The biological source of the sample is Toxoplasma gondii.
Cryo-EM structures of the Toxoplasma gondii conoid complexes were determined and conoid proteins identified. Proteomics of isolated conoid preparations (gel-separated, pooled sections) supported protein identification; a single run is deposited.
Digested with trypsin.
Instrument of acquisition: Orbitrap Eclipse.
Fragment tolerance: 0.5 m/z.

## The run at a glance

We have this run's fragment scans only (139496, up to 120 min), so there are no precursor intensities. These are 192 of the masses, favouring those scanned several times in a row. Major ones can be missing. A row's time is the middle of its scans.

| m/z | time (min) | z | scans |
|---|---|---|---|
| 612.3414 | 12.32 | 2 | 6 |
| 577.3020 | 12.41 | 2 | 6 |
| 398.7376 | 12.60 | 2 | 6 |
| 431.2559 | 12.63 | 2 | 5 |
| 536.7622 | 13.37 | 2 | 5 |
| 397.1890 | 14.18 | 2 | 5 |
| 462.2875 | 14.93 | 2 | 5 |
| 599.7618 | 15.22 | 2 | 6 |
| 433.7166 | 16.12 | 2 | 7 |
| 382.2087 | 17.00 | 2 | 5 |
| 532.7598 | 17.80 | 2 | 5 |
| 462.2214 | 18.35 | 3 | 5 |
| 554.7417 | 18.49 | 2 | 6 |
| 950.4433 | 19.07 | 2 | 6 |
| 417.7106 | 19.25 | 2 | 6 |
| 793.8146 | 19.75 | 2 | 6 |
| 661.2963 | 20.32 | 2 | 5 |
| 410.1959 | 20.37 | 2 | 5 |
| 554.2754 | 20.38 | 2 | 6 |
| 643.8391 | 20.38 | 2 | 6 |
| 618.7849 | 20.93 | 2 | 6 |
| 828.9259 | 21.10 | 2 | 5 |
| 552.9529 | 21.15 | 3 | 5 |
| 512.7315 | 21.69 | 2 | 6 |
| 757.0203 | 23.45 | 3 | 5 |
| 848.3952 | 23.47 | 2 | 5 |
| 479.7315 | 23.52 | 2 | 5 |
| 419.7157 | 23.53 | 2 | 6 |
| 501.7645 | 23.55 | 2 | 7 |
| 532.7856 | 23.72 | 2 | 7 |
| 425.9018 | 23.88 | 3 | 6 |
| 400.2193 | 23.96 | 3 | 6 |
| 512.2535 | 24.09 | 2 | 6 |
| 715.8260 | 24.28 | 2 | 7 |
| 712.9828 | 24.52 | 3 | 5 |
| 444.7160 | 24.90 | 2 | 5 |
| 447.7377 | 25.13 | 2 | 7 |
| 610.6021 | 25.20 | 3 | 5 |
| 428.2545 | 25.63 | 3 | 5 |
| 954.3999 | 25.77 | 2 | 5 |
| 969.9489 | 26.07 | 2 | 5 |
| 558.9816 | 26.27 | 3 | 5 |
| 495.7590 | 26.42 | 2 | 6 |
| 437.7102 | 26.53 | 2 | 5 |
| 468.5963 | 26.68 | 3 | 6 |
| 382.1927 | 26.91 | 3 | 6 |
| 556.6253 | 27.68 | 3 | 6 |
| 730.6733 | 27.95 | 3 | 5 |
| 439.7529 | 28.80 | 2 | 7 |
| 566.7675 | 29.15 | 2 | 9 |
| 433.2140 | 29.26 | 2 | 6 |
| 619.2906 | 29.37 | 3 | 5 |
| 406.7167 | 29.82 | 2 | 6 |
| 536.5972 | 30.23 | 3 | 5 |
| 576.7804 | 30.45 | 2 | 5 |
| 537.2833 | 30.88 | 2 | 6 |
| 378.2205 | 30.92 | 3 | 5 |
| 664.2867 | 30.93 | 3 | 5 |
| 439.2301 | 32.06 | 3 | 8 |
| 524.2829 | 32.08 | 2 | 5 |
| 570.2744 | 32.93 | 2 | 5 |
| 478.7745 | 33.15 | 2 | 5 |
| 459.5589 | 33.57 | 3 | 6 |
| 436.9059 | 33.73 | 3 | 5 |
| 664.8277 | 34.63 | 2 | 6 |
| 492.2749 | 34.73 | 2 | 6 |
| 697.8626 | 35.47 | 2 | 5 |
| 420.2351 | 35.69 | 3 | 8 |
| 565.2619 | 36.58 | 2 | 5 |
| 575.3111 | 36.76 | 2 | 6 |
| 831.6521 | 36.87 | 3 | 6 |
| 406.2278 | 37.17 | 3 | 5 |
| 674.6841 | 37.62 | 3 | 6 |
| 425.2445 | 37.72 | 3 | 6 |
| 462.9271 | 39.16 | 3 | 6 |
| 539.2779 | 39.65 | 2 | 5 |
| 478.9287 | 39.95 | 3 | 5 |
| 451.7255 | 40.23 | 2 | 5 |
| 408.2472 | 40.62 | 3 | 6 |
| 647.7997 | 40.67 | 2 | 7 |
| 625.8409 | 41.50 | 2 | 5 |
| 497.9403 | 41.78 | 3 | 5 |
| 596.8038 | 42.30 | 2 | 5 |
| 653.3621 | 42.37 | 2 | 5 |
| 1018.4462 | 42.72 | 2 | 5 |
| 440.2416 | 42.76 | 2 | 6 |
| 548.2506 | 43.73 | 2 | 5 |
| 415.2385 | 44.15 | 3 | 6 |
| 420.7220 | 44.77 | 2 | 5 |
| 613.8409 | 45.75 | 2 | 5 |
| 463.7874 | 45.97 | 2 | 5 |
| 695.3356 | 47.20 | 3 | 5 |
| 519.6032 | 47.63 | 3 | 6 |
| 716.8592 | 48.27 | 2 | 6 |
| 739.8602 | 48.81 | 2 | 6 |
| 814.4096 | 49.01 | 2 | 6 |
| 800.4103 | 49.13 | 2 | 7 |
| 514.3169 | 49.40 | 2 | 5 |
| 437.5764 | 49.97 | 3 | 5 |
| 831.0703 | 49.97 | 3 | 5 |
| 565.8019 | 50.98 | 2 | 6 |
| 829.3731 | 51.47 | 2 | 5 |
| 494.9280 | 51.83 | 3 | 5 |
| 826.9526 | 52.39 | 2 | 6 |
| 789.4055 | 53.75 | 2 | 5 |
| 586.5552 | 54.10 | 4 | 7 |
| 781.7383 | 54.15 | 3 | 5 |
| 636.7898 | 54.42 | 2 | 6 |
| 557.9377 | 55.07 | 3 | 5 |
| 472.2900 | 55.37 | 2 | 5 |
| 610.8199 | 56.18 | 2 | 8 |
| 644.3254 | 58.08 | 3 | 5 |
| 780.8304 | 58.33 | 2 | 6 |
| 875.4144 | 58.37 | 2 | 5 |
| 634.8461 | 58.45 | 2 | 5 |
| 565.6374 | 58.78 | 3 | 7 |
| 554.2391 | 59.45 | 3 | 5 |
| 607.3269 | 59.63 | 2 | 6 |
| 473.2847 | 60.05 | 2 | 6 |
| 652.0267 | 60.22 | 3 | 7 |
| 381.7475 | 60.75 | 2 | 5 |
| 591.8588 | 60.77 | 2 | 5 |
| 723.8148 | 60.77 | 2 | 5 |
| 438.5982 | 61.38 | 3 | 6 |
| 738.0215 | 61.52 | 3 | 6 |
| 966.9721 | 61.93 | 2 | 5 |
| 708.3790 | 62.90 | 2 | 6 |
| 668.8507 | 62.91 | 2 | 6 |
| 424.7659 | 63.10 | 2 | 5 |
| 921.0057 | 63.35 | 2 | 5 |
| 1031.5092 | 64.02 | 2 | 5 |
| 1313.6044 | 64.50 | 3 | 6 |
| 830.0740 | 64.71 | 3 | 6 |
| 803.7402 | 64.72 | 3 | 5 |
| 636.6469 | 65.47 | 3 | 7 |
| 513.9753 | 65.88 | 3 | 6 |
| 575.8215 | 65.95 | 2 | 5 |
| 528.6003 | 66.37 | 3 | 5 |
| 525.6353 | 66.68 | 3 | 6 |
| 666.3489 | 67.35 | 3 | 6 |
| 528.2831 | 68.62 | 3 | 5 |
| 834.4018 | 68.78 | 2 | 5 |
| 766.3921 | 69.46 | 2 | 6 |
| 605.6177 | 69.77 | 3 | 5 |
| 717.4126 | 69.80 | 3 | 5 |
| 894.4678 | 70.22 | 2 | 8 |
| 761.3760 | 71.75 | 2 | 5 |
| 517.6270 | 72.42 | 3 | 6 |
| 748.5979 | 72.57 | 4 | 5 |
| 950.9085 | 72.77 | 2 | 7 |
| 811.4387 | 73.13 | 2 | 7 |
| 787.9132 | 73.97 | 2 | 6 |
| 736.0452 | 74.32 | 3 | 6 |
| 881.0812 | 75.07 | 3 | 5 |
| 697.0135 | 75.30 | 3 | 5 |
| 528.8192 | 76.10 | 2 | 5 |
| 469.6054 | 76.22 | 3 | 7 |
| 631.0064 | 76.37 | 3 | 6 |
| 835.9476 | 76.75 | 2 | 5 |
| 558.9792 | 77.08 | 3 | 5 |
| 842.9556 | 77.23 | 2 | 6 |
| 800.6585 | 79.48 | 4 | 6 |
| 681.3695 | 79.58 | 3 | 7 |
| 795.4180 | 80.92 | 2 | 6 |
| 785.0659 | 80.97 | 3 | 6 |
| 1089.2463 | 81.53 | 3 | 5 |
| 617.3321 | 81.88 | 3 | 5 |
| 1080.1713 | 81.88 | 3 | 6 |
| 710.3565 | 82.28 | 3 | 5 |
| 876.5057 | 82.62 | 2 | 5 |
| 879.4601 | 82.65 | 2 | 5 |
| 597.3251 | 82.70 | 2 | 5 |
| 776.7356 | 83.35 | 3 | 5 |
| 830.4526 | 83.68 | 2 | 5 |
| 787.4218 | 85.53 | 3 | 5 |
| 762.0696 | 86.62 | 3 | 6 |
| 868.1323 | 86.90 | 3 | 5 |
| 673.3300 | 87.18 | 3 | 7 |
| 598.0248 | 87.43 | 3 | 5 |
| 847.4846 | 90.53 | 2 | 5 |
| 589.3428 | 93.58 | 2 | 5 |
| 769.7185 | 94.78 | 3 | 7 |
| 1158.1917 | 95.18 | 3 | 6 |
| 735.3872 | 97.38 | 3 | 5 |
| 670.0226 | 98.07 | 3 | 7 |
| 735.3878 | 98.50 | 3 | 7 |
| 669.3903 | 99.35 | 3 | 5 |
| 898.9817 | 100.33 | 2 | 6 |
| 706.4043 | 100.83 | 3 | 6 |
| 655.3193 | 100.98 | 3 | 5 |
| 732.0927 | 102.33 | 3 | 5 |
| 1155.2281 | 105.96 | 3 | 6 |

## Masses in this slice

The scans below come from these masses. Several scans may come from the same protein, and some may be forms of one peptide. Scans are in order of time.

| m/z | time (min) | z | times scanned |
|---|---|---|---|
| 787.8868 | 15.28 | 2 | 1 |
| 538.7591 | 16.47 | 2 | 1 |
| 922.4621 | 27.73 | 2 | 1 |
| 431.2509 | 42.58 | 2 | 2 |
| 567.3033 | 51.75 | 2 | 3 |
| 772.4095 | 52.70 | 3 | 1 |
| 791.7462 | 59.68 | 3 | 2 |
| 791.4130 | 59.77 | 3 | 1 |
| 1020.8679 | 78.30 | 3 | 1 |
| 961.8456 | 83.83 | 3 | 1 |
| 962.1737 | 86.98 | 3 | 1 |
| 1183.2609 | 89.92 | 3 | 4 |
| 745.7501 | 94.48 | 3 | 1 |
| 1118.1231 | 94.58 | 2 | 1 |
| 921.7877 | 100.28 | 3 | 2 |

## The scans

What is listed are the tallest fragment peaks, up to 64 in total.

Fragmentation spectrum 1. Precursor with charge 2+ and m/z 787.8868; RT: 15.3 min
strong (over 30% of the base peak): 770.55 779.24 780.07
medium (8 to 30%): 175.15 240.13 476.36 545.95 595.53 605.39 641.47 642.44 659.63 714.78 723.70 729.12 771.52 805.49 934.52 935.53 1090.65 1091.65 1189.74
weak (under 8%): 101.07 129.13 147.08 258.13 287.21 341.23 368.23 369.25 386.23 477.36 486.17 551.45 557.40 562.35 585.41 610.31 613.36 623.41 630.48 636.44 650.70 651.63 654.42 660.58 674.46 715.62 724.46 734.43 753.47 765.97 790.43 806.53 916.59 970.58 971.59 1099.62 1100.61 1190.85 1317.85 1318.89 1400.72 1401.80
Interpretation: no peptide assigned

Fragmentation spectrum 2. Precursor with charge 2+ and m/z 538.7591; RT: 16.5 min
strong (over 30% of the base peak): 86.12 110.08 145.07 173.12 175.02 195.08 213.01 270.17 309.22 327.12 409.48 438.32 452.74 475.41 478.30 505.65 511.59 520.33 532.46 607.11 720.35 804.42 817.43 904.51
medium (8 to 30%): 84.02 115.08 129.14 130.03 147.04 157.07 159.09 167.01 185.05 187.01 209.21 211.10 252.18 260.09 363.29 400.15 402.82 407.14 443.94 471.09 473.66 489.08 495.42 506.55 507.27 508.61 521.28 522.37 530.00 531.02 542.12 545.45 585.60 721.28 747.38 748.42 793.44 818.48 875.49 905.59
Interpretation: TASPLEDESK (0.99)
From: Nucleoporin autopeptidase (TGME49_259640, A0A125YI50)
Marked peaks: 86.12 -> imm. L/I | 129.14 -> y1-18 | 145.07 -> a2 | 147.04 -> y1 | 173.12 -> b2 | 260.09 -> b3 | 363.29 -> y3 | 409.48 -> y7^2 | 452.74 -> y8^2 | 478.30 -> y4 | 530.00 -> p-18^2 | 607.11 -> y5 | 720.35 -> y6 | 721.28 -> y6 isotope | 817.43 -> y7 | 818.48 -> y7 isotope | 904.51 -> y8 | 905.59 -> y8 isotope

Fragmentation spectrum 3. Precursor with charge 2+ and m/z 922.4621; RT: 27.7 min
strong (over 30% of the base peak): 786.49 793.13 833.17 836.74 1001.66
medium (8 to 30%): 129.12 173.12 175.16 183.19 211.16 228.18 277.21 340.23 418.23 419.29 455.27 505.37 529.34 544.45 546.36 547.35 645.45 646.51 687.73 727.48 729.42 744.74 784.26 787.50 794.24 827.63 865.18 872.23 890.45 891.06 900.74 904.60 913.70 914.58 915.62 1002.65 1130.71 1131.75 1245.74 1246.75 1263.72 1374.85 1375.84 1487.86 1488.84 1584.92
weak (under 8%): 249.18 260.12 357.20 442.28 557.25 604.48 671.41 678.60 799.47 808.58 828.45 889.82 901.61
Against scan 2, the neutral mass is about 767.41 Da heavier. Recurring here: scan 2's b2 and b3. Shifted by that mass: scan 2's y1 to 914.58 (y9 here), y3 to 1130.71 (y11 here), y4 to 1245.74 (y12 here), y5 to 1374.85 (y13 here), y6 to 1487.86 (y14 here).
Interpretation: TASPLEDESKGGQANALR (0.99)
From: Nucleoporin autopeptidase (TGME49_259640, A0A125YI50)
Marked peaks: 173.12 -> b2 | 175.16 -> y1 | 260.12 -> b3 | 340.23 -> b4-17 | 357.20 -> b4 | 442.28 -> a5 | 544.45 -> y5 | 729.42 -> y7 | 744.74 -> y14^2 | 786.49 -> y8 | 787.50 -> y8 isotope | 793.13 -> y15^2 | 836.74 -> y16^2 | 872.23 -> y17^2 | 913.70 -> p-18^2 | 914.58 -> y9 | 915.62 -> y9 isotope | 1001.66 -> y10 | 1002.65 -> y10 isotope | 1130.71 -> y11 | 1131.75 -> y11 isotope | 1245.74 -> y12 | 1246.75 -> y12 isotope | 1374.85 -> y13 | 1375.84 -> y13 isotope | 1487.86 -> y14 | 1584.92 -> y15

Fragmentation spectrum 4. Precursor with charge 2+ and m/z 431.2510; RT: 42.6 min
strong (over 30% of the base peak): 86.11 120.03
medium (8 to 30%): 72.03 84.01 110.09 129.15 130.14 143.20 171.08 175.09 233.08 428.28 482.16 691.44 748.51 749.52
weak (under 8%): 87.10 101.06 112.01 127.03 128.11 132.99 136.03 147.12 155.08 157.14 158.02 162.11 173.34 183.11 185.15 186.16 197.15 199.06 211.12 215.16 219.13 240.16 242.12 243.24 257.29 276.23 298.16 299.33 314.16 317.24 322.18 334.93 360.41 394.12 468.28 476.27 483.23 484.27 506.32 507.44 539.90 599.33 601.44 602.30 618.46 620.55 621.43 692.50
Interpretation: LGANALFR (0.99)
From: Nucleoporin autopeptidase (TGME49_259640, A0A125YI50)
Marked peaks: 120.03 -> imm. F | 143.20 -> a2 | 171.08 -> b2 | 175.09 -> y1 | 242.12 -> b3 | 322.18 -> y2 | 506.32 -> y4 | 691.44 -> y6 | 748.51 -> y7

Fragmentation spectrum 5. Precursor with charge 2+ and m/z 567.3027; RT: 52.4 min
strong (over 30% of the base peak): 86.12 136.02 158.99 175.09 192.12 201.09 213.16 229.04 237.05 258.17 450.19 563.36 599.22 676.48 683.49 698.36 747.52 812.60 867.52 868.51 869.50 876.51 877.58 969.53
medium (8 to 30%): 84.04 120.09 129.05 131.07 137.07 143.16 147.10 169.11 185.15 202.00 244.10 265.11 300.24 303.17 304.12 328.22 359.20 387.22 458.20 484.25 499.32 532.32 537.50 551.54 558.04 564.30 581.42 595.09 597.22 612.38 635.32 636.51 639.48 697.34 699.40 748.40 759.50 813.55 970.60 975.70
Interpretation: SAVEALLM[+15.9949]QR (0.99)
From: Nucleoporin autopeptidase (TGME49_259640, A0A125YI50)
Marked peaks: 86.12 -> imm. L/I | 131.07 -> a2 | 158.99 -> b2 | 175.09 -> y1 | 258.17 -> b3 | 303.17 -> y2 | 359.20 -> a4 | 387.22 -> b4 | 450.19 -> y3 | 458.20 -> b5 | 563.36 -> y4 | 564.30 -> y4 isotope | 676.48 -> y5 | 747.52 -> y6 | 748.40 -> y6 isotope | 876.51 -> y7 | 877.58 -> y7 isotope | 975.70 -> y8

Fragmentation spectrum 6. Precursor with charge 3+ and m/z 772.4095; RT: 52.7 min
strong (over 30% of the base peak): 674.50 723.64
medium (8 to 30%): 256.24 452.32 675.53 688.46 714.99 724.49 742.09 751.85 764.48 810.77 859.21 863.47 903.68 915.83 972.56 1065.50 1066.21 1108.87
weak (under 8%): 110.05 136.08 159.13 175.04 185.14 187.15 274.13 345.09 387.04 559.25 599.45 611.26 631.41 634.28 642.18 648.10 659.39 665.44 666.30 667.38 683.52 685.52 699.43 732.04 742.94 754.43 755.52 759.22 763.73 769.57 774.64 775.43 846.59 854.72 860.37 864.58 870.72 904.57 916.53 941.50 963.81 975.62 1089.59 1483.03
Interpretation: VSSVILPHPPQASVGSAGPGGTGSR (0.99)
From: Manganese resistance 1 protein, putative (TGME49_207910, S8GUY2)
Marked peaks: 110.05 -> imm. H | 159.13 -> a2 | 175.04 -> y1 | 187.15 -> b2 | 256.24 -> b3-18 | 274.13 -> b3 | 452.32 -> y11^2 | 599.45 -> b6 | 631.41 -> y7 | 688.46 -> y8 | 742.09 -> y17^2 | 810.77 -> y18^2 | 846.59 -> y10 | 859.21 -> y19^2 | 903.68 -> y11 | 904.57 -> y11 isotope | 915.83 -> y20^2 | 1065.50 -> y23^2 | 1089.59 -> y13 | 1108.87 -> y24^2

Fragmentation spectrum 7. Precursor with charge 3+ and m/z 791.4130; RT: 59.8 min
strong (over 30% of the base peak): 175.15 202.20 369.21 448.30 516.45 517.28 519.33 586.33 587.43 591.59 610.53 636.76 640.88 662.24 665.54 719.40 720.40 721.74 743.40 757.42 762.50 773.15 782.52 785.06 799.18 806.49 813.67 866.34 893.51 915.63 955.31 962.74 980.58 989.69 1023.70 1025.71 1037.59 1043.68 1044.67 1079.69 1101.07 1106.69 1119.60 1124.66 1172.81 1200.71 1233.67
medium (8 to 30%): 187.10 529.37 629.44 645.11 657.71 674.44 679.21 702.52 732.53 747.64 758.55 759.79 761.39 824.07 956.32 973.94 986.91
Interpretation: LTLSARPSESSAQESAQIFPPR (0.99)
From: Nucleoporin autopeptidase (TGME49_259640, A0A125YI50)
Marked peaks: 175.15 -> y1 | 187.10 -> a2 | 369.21 -> y3 | 516.45 -> y4 | 629.44 -> y5 | 757.42 -> y6 | 773.15 -> b15^2 | 866.34 -> y16^2 | 915.63 -> y8 | 1079.69 -> y20^2 | 1172.81 -> y10 | 1200.71 -> b12

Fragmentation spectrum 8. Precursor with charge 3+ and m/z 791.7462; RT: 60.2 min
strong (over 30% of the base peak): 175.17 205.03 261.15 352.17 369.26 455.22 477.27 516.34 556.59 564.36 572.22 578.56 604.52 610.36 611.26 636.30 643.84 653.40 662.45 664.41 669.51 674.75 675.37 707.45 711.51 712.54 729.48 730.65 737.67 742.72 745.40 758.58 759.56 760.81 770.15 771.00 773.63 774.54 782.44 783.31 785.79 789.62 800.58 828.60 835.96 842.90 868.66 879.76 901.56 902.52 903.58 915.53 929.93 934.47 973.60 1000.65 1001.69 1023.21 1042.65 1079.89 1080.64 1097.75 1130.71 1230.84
Interpretation: LTLSARPSESSAQESAQIFPPR at M+1 (0.85)
From: Nucleoporin autopeptidase (TGME49_259640, A0A125YI50)
Marked peaks: 175.17 -> y1 | 369.26 -> y3 | 516.34 -> y4 | 729.48 -> b14^2 | 785.79 -> p-18^3 | 828.60 -> y7 | 915.53 -> y8 | 1023.21 -> y19^2 | 1042.65 -> b10 | 1079.89 -> y20^2

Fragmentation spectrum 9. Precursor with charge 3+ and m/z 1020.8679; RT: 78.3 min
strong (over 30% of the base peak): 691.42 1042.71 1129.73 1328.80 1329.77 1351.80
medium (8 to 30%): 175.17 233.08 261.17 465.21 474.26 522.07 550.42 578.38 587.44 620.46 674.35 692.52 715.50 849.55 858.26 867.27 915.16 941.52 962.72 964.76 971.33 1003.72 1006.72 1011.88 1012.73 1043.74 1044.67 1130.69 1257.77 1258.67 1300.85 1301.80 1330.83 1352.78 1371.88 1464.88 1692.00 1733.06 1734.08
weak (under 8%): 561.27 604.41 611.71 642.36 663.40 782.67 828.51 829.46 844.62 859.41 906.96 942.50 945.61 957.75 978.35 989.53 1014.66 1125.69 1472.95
Interpretation: LRPFQADLATSGAPYTNQSPTEQLSLVR (0.99)
From: Nucleoporin autopeptidase (TGME49_259640, A0A125YI50)
Marked peaks: 175.17 -> y1 | 474.26 -> y4 | 522.07 -> y9^2 | 587.44 -> y5 | 642.36 -> b5 | 715.50 -> y6 | 828.51 -> b7 | 844.62 -> y7 | 858.26 -> y15-18^2 | 867.27 -> y15^2 | 941.52 -> b8 | 945.61 -> y8 | 957.75 -> b18-18^2 | 1012.73 -> b9 | 1042.71 -> y9 | 1043.74 -> y9 isotope | 1129.73 -> y10 | 1130.69 -> y10 isotope | 1257.77 -> y11 or b12 | 1300.85 -> a13 | 1328.80 -> b13 | 1329.77 -> b13 isotope | 1371.88 -> y12 | 1472.95 -> y13 | 1733.06 -> y15 | 1734.08 -> y15 isotope

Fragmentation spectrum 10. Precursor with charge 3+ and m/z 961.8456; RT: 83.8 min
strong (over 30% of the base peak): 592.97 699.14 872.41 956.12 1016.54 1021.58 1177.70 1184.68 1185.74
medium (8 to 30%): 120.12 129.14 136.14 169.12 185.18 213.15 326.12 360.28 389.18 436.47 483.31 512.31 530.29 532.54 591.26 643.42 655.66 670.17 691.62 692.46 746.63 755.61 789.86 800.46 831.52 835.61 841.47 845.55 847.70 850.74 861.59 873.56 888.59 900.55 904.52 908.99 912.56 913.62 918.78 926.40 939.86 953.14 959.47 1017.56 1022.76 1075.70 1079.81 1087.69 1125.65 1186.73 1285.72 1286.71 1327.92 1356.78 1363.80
Interpretation: KLAGLGISPIETFSLATPAGSPGTSPNGSR (0.90)
From: Nucleoporin autopeptidase (TGME49_259640, A0A125YI50)
Marked peaks: 120.12 -> imm. F | 483.31 -> b5 | 512.31 -> y5-18 or a6 | 530.29 -> y5 | 591.26 -> b12^2 | 592.97 -> y13^2 | 643.42 -> y14^2 | 755.61 -> b15-18^2 | 800.46 -> b16^2 | 850.74 -> b17^2 | 872.41 -> y9 | 873.56 -> y9 isotope | 956.12 -> p-18^3 | 959.47 -> y10 | 1016.54 -> y11 | 1017.56 -> y11 isotope | 1079.81 -> b11 | 1087.69 -> y12 | 1177.70 -> b25^2 | 1184.68 -> y13 | 1185.74 -> y13 isotope | 1285.72 -> y14 | 1327.92 -> b13 | 1356.78 -> y15

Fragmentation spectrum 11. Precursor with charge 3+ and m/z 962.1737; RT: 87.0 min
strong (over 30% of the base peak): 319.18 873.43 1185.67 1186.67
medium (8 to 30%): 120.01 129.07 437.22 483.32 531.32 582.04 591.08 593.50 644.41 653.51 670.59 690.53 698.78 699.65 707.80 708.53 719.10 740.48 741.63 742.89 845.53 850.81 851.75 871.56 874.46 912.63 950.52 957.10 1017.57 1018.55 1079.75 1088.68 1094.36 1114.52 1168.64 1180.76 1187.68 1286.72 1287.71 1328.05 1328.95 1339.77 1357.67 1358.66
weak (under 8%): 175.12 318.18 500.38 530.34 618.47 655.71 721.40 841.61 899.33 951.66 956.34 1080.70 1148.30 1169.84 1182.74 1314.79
Against scan 10, the neutral mass is about 0.98 Da heavier. Recurring here: scan 10's b5, b11, b12^2 and b17^2.
Interpretation: KLAGLGISPIETFSLATPAGSPGTSPN[+0.9840]GSR (0.98)
From: Nucleoporin autopeptidase (TGME49_259640, A0A125YI50)
Marked peaks: 120.01 -> imm. F | 175.12 -> y1 | 319.18 -> y3 | 437.22 -> y9^2 | 483.32 -> b5 | 531.32 -> y5 | 591.08 -> b12^2 | 593.50 -> y13^2 | 618.47 -> y6 | 653.51 -> b7 | 670.59 -> y15-18^2 | 740.48 -> b8 | 841.61 -> b17-18^2 | 850.81 -> b17^2 | 873.43 -> y9 | 874.46 -> y9 isotope | 899.33 -> b18^2 | 950.52 -> b10 | 951.66 -> b10 isotope | 956.34 -> p-18^3 | 1017.57 -> y11 | 1018.55 -> y11 isotope | 1079.75 -> b11 | 1080.70 -> b11 isotope | 1088.68 -> y12 | 1168.64 -> y13-17 or b25-18^2 | 1180.76 -> b12 | 1185.67 -> y13 | 1186.67 -> y13 isotope | 1286.72 -> y14 or y27^2 | 1357.67 -> y15 | 1358.66 -> y15 isotope

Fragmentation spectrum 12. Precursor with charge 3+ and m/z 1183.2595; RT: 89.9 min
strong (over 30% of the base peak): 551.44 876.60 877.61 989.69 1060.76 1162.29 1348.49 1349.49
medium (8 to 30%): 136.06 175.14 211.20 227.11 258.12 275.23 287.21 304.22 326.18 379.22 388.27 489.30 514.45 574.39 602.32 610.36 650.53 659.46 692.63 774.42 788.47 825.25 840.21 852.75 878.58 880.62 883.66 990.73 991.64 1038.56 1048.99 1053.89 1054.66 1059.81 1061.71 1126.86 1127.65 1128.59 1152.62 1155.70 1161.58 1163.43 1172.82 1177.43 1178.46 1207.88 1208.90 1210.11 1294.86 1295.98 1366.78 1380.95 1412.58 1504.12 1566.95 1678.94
Interpretation: FRPLGPM[+15.9949]EGGLSGSYLSSGASNASFALPEVYIQK at M+1 (0.90)
From: Nucleoporin autopeptidase (TGME49_259640, A0A125YI50)
Marked peaks: 136.06 -> imm. Y | 275.23 -> y2 | 287.21 -> b2-17 | 304.22 -> b2 | 388.27 -> y3 | 514.45 -> b4 | 551.44 -> y4 | 650.53 -> y5 | 840.21 -> b16^2 | 876.60 -> y7 | 877.61 -> y7 isotope | 883.66 -> b17^2 | 989.69 -> y8 | 990.73 -> y8 isotope | 1060.76 -> y9 | 1061.71 -> y9 isotope | 1207.88 -> y10 | 1294.86 -> y11 | 1366.78 -> y27^2 | 1566.95 -> y14 | 1678.94 -> b16

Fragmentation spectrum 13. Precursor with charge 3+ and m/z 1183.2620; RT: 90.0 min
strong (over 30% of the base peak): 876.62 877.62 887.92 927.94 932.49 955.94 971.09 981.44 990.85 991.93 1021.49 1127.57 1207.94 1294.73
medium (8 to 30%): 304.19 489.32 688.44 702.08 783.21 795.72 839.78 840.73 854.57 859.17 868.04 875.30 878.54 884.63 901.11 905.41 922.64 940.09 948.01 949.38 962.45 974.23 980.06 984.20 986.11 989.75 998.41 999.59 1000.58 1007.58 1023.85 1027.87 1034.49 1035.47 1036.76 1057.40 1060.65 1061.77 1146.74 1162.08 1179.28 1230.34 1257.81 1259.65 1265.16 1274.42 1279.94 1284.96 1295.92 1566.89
Interpretation: FRPLGPM[+15.9949]EGGLSGSYLSSGASNASFALPEVYIQK at M+1 (0.90)
From: Nucleoporin autopeptidase (TGME49_259640, A0A125YI50)
Marked peaks: 304.19 -> b2 | 702.08 -> b14^2 | 876.62 -> y7 | 877.62 -> y7 isotope | 955.94 -> b19^2 | 989.75 -> y8 | 991.93 -> y19^2 | 1034.49 -> b21^2 | 1060.65 -> y9 | 1061.77 -> y9 isotope | 1207.94 -> y10 | 1279.94 -> b26^2 | 1294.73 -> y11 | 1295.92 -> y11 isotope | 1566.89 -> y14

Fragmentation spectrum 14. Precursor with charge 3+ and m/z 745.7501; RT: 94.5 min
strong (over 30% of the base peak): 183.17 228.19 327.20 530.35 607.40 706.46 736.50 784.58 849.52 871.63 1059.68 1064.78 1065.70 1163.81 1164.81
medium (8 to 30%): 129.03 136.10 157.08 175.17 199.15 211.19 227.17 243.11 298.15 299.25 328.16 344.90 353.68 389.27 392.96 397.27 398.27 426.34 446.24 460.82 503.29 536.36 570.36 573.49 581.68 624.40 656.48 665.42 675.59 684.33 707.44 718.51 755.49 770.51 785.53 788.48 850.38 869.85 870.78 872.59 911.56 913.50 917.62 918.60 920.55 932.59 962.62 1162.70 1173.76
Interpretation: GAPSLTAASLPLADVSPALVAASR (0.90)
From: Nucleoporin autopeptidase (TGME49_259640, A0A125YI50)
Marked peaks: 129.03 -> b2 | 157.08 -> y1-18 or b4^2 | 175.17 -> y1 | 392.96 -> y8^2 | 398.27 -> a5 | 426.34 -> b5 | 503.29 -> y5 | 624.40 -> b14-18^2 | 684.33 -> y14^2 | 784.58 -> y8 | 785.53 -> y8 isotope | 871.63 -> y9 | 872.59 -> y9 isotope

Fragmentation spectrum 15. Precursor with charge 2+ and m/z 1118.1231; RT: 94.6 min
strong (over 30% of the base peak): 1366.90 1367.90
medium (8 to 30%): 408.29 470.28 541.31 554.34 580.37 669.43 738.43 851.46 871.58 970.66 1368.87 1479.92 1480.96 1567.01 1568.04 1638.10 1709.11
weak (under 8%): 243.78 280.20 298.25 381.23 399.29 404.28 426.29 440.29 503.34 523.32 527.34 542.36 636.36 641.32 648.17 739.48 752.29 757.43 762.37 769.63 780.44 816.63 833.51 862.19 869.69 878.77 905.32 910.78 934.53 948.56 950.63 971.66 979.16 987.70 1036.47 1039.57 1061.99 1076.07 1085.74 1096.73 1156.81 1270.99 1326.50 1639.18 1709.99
Same neutral mass as scan 14, in a different charge state and at about the same time. Shared peaks include scan 14's b5, y5 and y9.
Interpretation: GAPSLTAASLPLADVSPALVAASR (0.99)
From: Nucleoporin autopeptidase (TGME49_259640, A0A125YI50)
Marked peaks: 404.28 -> y4 | 408.29 -> b5-18 | 426.29 -> b5 | 503.34 -> y5 | 527.34 -> b6 | 580.37 -> b7-18 | 669.43 -> b8 | 738.43 -> b9-18 | 851.46 -> b10-18 | 869.69 -> b10 | 871.58 -> y9 | 948.56 -> b11-18 | 970.66 -> y10 | 971.66 -> y10 isotope | 1085.74 -> y11 | 1156.81 -> y12 | 1366.90 -> y14 | 1367.90 -> y14 isotope | 1479.92 -> y15 | 1480.96 -> y15 isotope | 1567.01 -> y16 | 1568.04 -> y16 isotope | 1638.10 -> y17 | 1639.18 -> y17 isotope | 1709.11 -> y18 | 1709.99 -> y18 isotope

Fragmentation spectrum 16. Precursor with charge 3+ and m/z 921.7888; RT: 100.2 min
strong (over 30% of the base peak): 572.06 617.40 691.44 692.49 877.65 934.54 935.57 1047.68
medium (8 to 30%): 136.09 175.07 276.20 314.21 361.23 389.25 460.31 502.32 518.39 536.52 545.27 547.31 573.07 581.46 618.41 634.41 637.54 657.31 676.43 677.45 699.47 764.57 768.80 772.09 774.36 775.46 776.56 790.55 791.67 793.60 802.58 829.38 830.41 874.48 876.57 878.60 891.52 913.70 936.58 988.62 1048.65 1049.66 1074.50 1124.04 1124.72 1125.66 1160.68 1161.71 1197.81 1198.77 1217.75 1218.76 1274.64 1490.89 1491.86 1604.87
Interpretation: M[+15.9949]QLLDPC[+57.0215]GGTALGDTGLLGSVGSSVWR (0.99)
From: Nucleoporin autopeptidase (TGME49_259640, A0A125YI50)
Marked peaks: 175.07 -> y1 | 276.20 -> b2 | 361.23 -> y2 or a3 | 389.25 -> b3 | 460.31 -> y3 | 502.32 -> b4 | 547.31 -> y4 | 617.40 -> b5 | 618.41 -> b5 isotope | 634.41 -> y5 | 637.54 -> b12^2 | 691.44 -> y6 | 692.49 -> y6 isotope | 790.55 -> y7 | 791.67 -> y7 isotope | 793.60 -> b16-18^2 or y16-18^2 | 802.58 -> b16^2 or y16^2 | 874.48 -> b7 | 877.65 -> y8 | 878.60 -> y8 isotope | 934.54 -> y9 | 935.57 -> y9 isotope | 988.62 -> b9 | 1047.68 -> y10 | 1048.65 -> y10 isotope | 1074.50 -> y22^2 | 1160.68 -> y11 or b11 | 1217.75 -> y12 | 1490.89 -> y15 | 1491.86 -> y15 isotope

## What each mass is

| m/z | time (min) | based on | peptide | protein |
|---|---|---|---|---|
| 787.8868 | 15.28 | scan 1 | unknown | - |
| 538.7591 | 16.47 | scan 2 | TASPLEDESK | Nucleoporin autopeptidase (A0A125YI50) |
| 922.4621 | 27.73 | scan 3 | TASPLEDESKGGQANALR | Nucleoporin autopeptidase (A0A125YI50) |
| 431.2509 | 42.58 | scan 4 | LGANALFR | Nucleoporin autopeptidase (A0A125YI50) |
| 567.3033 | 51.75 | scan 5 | SAVEALLM[+15.9949]QR | Nucleoporin autopeptidase (A0A125YI50) |
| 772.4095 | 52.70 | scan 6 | VSSVILPHPPQASVGSAGPGGTGSR | Manganese resistance 1 protein, putative (S8GUY2) |
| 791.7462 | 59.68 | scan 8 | LTLSARPSESSAQESAQIFPPR at M+1 | Nucleoporin autopeptidase (A0A125YI50) |
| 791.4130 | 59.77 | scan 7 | LTLSARPSESSAQESAQIFPPR | Nucleoporin autopeptidase (A0A125YI50) |
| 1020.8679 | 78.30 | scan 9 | LRPFQADLATSGAPYTNQSPTEQLSLVR | Nucleoporin autopeptidase (A0A125YI50) |
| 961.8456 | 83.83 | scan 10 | KLAGLGISPIETFSLATPAGSPGTSPNGSR | Nucleoporin autopeptidase (A0A125YI50) |
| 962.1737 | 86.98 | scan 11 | KLAGLGISPIETFSLATPAGSPGTSPN[+0.9840]GSR | Nucleoporin autopeptidase (A0A125YI50) |
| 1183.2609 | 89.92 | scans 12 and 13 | FRPLGPM[+15.9949]EGGLSGSYLSSGASNASFALPEVYIQK at M+1 | Nucleoporin autopeptidase (A0A125YI50) |
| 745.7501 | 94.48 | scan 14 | GAPSLTAASLPLADVSPALVAASR | Nucleoporin autopeptidase (A0A125YI50) |
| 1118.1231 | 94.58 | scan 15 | GAPSLTAASLPLADVSPALVAASR | Nucleoporin autopeptidase (A0A125YI50) |
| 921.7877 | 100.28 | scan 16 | M[+15.9949]QLLDPC[+57.0215]GGTALGDTGLLGSVGSSVWR | Nucleoporin autopeptidase (A0A125YI50) |

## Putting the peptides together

- Scans 2, 3, 4, 5, 7, 8, 9, 10, 11, 12, 13, 14, 15 and 16: 10 peptides of Nucleoporin autopeptidase (TGME49_259640, A0A125YI50). These scans cover residues 784-832, 845-878, 885-902, 923-932, 1046-1075, 1660-1711 and 2026-2033 of its 2894 residues.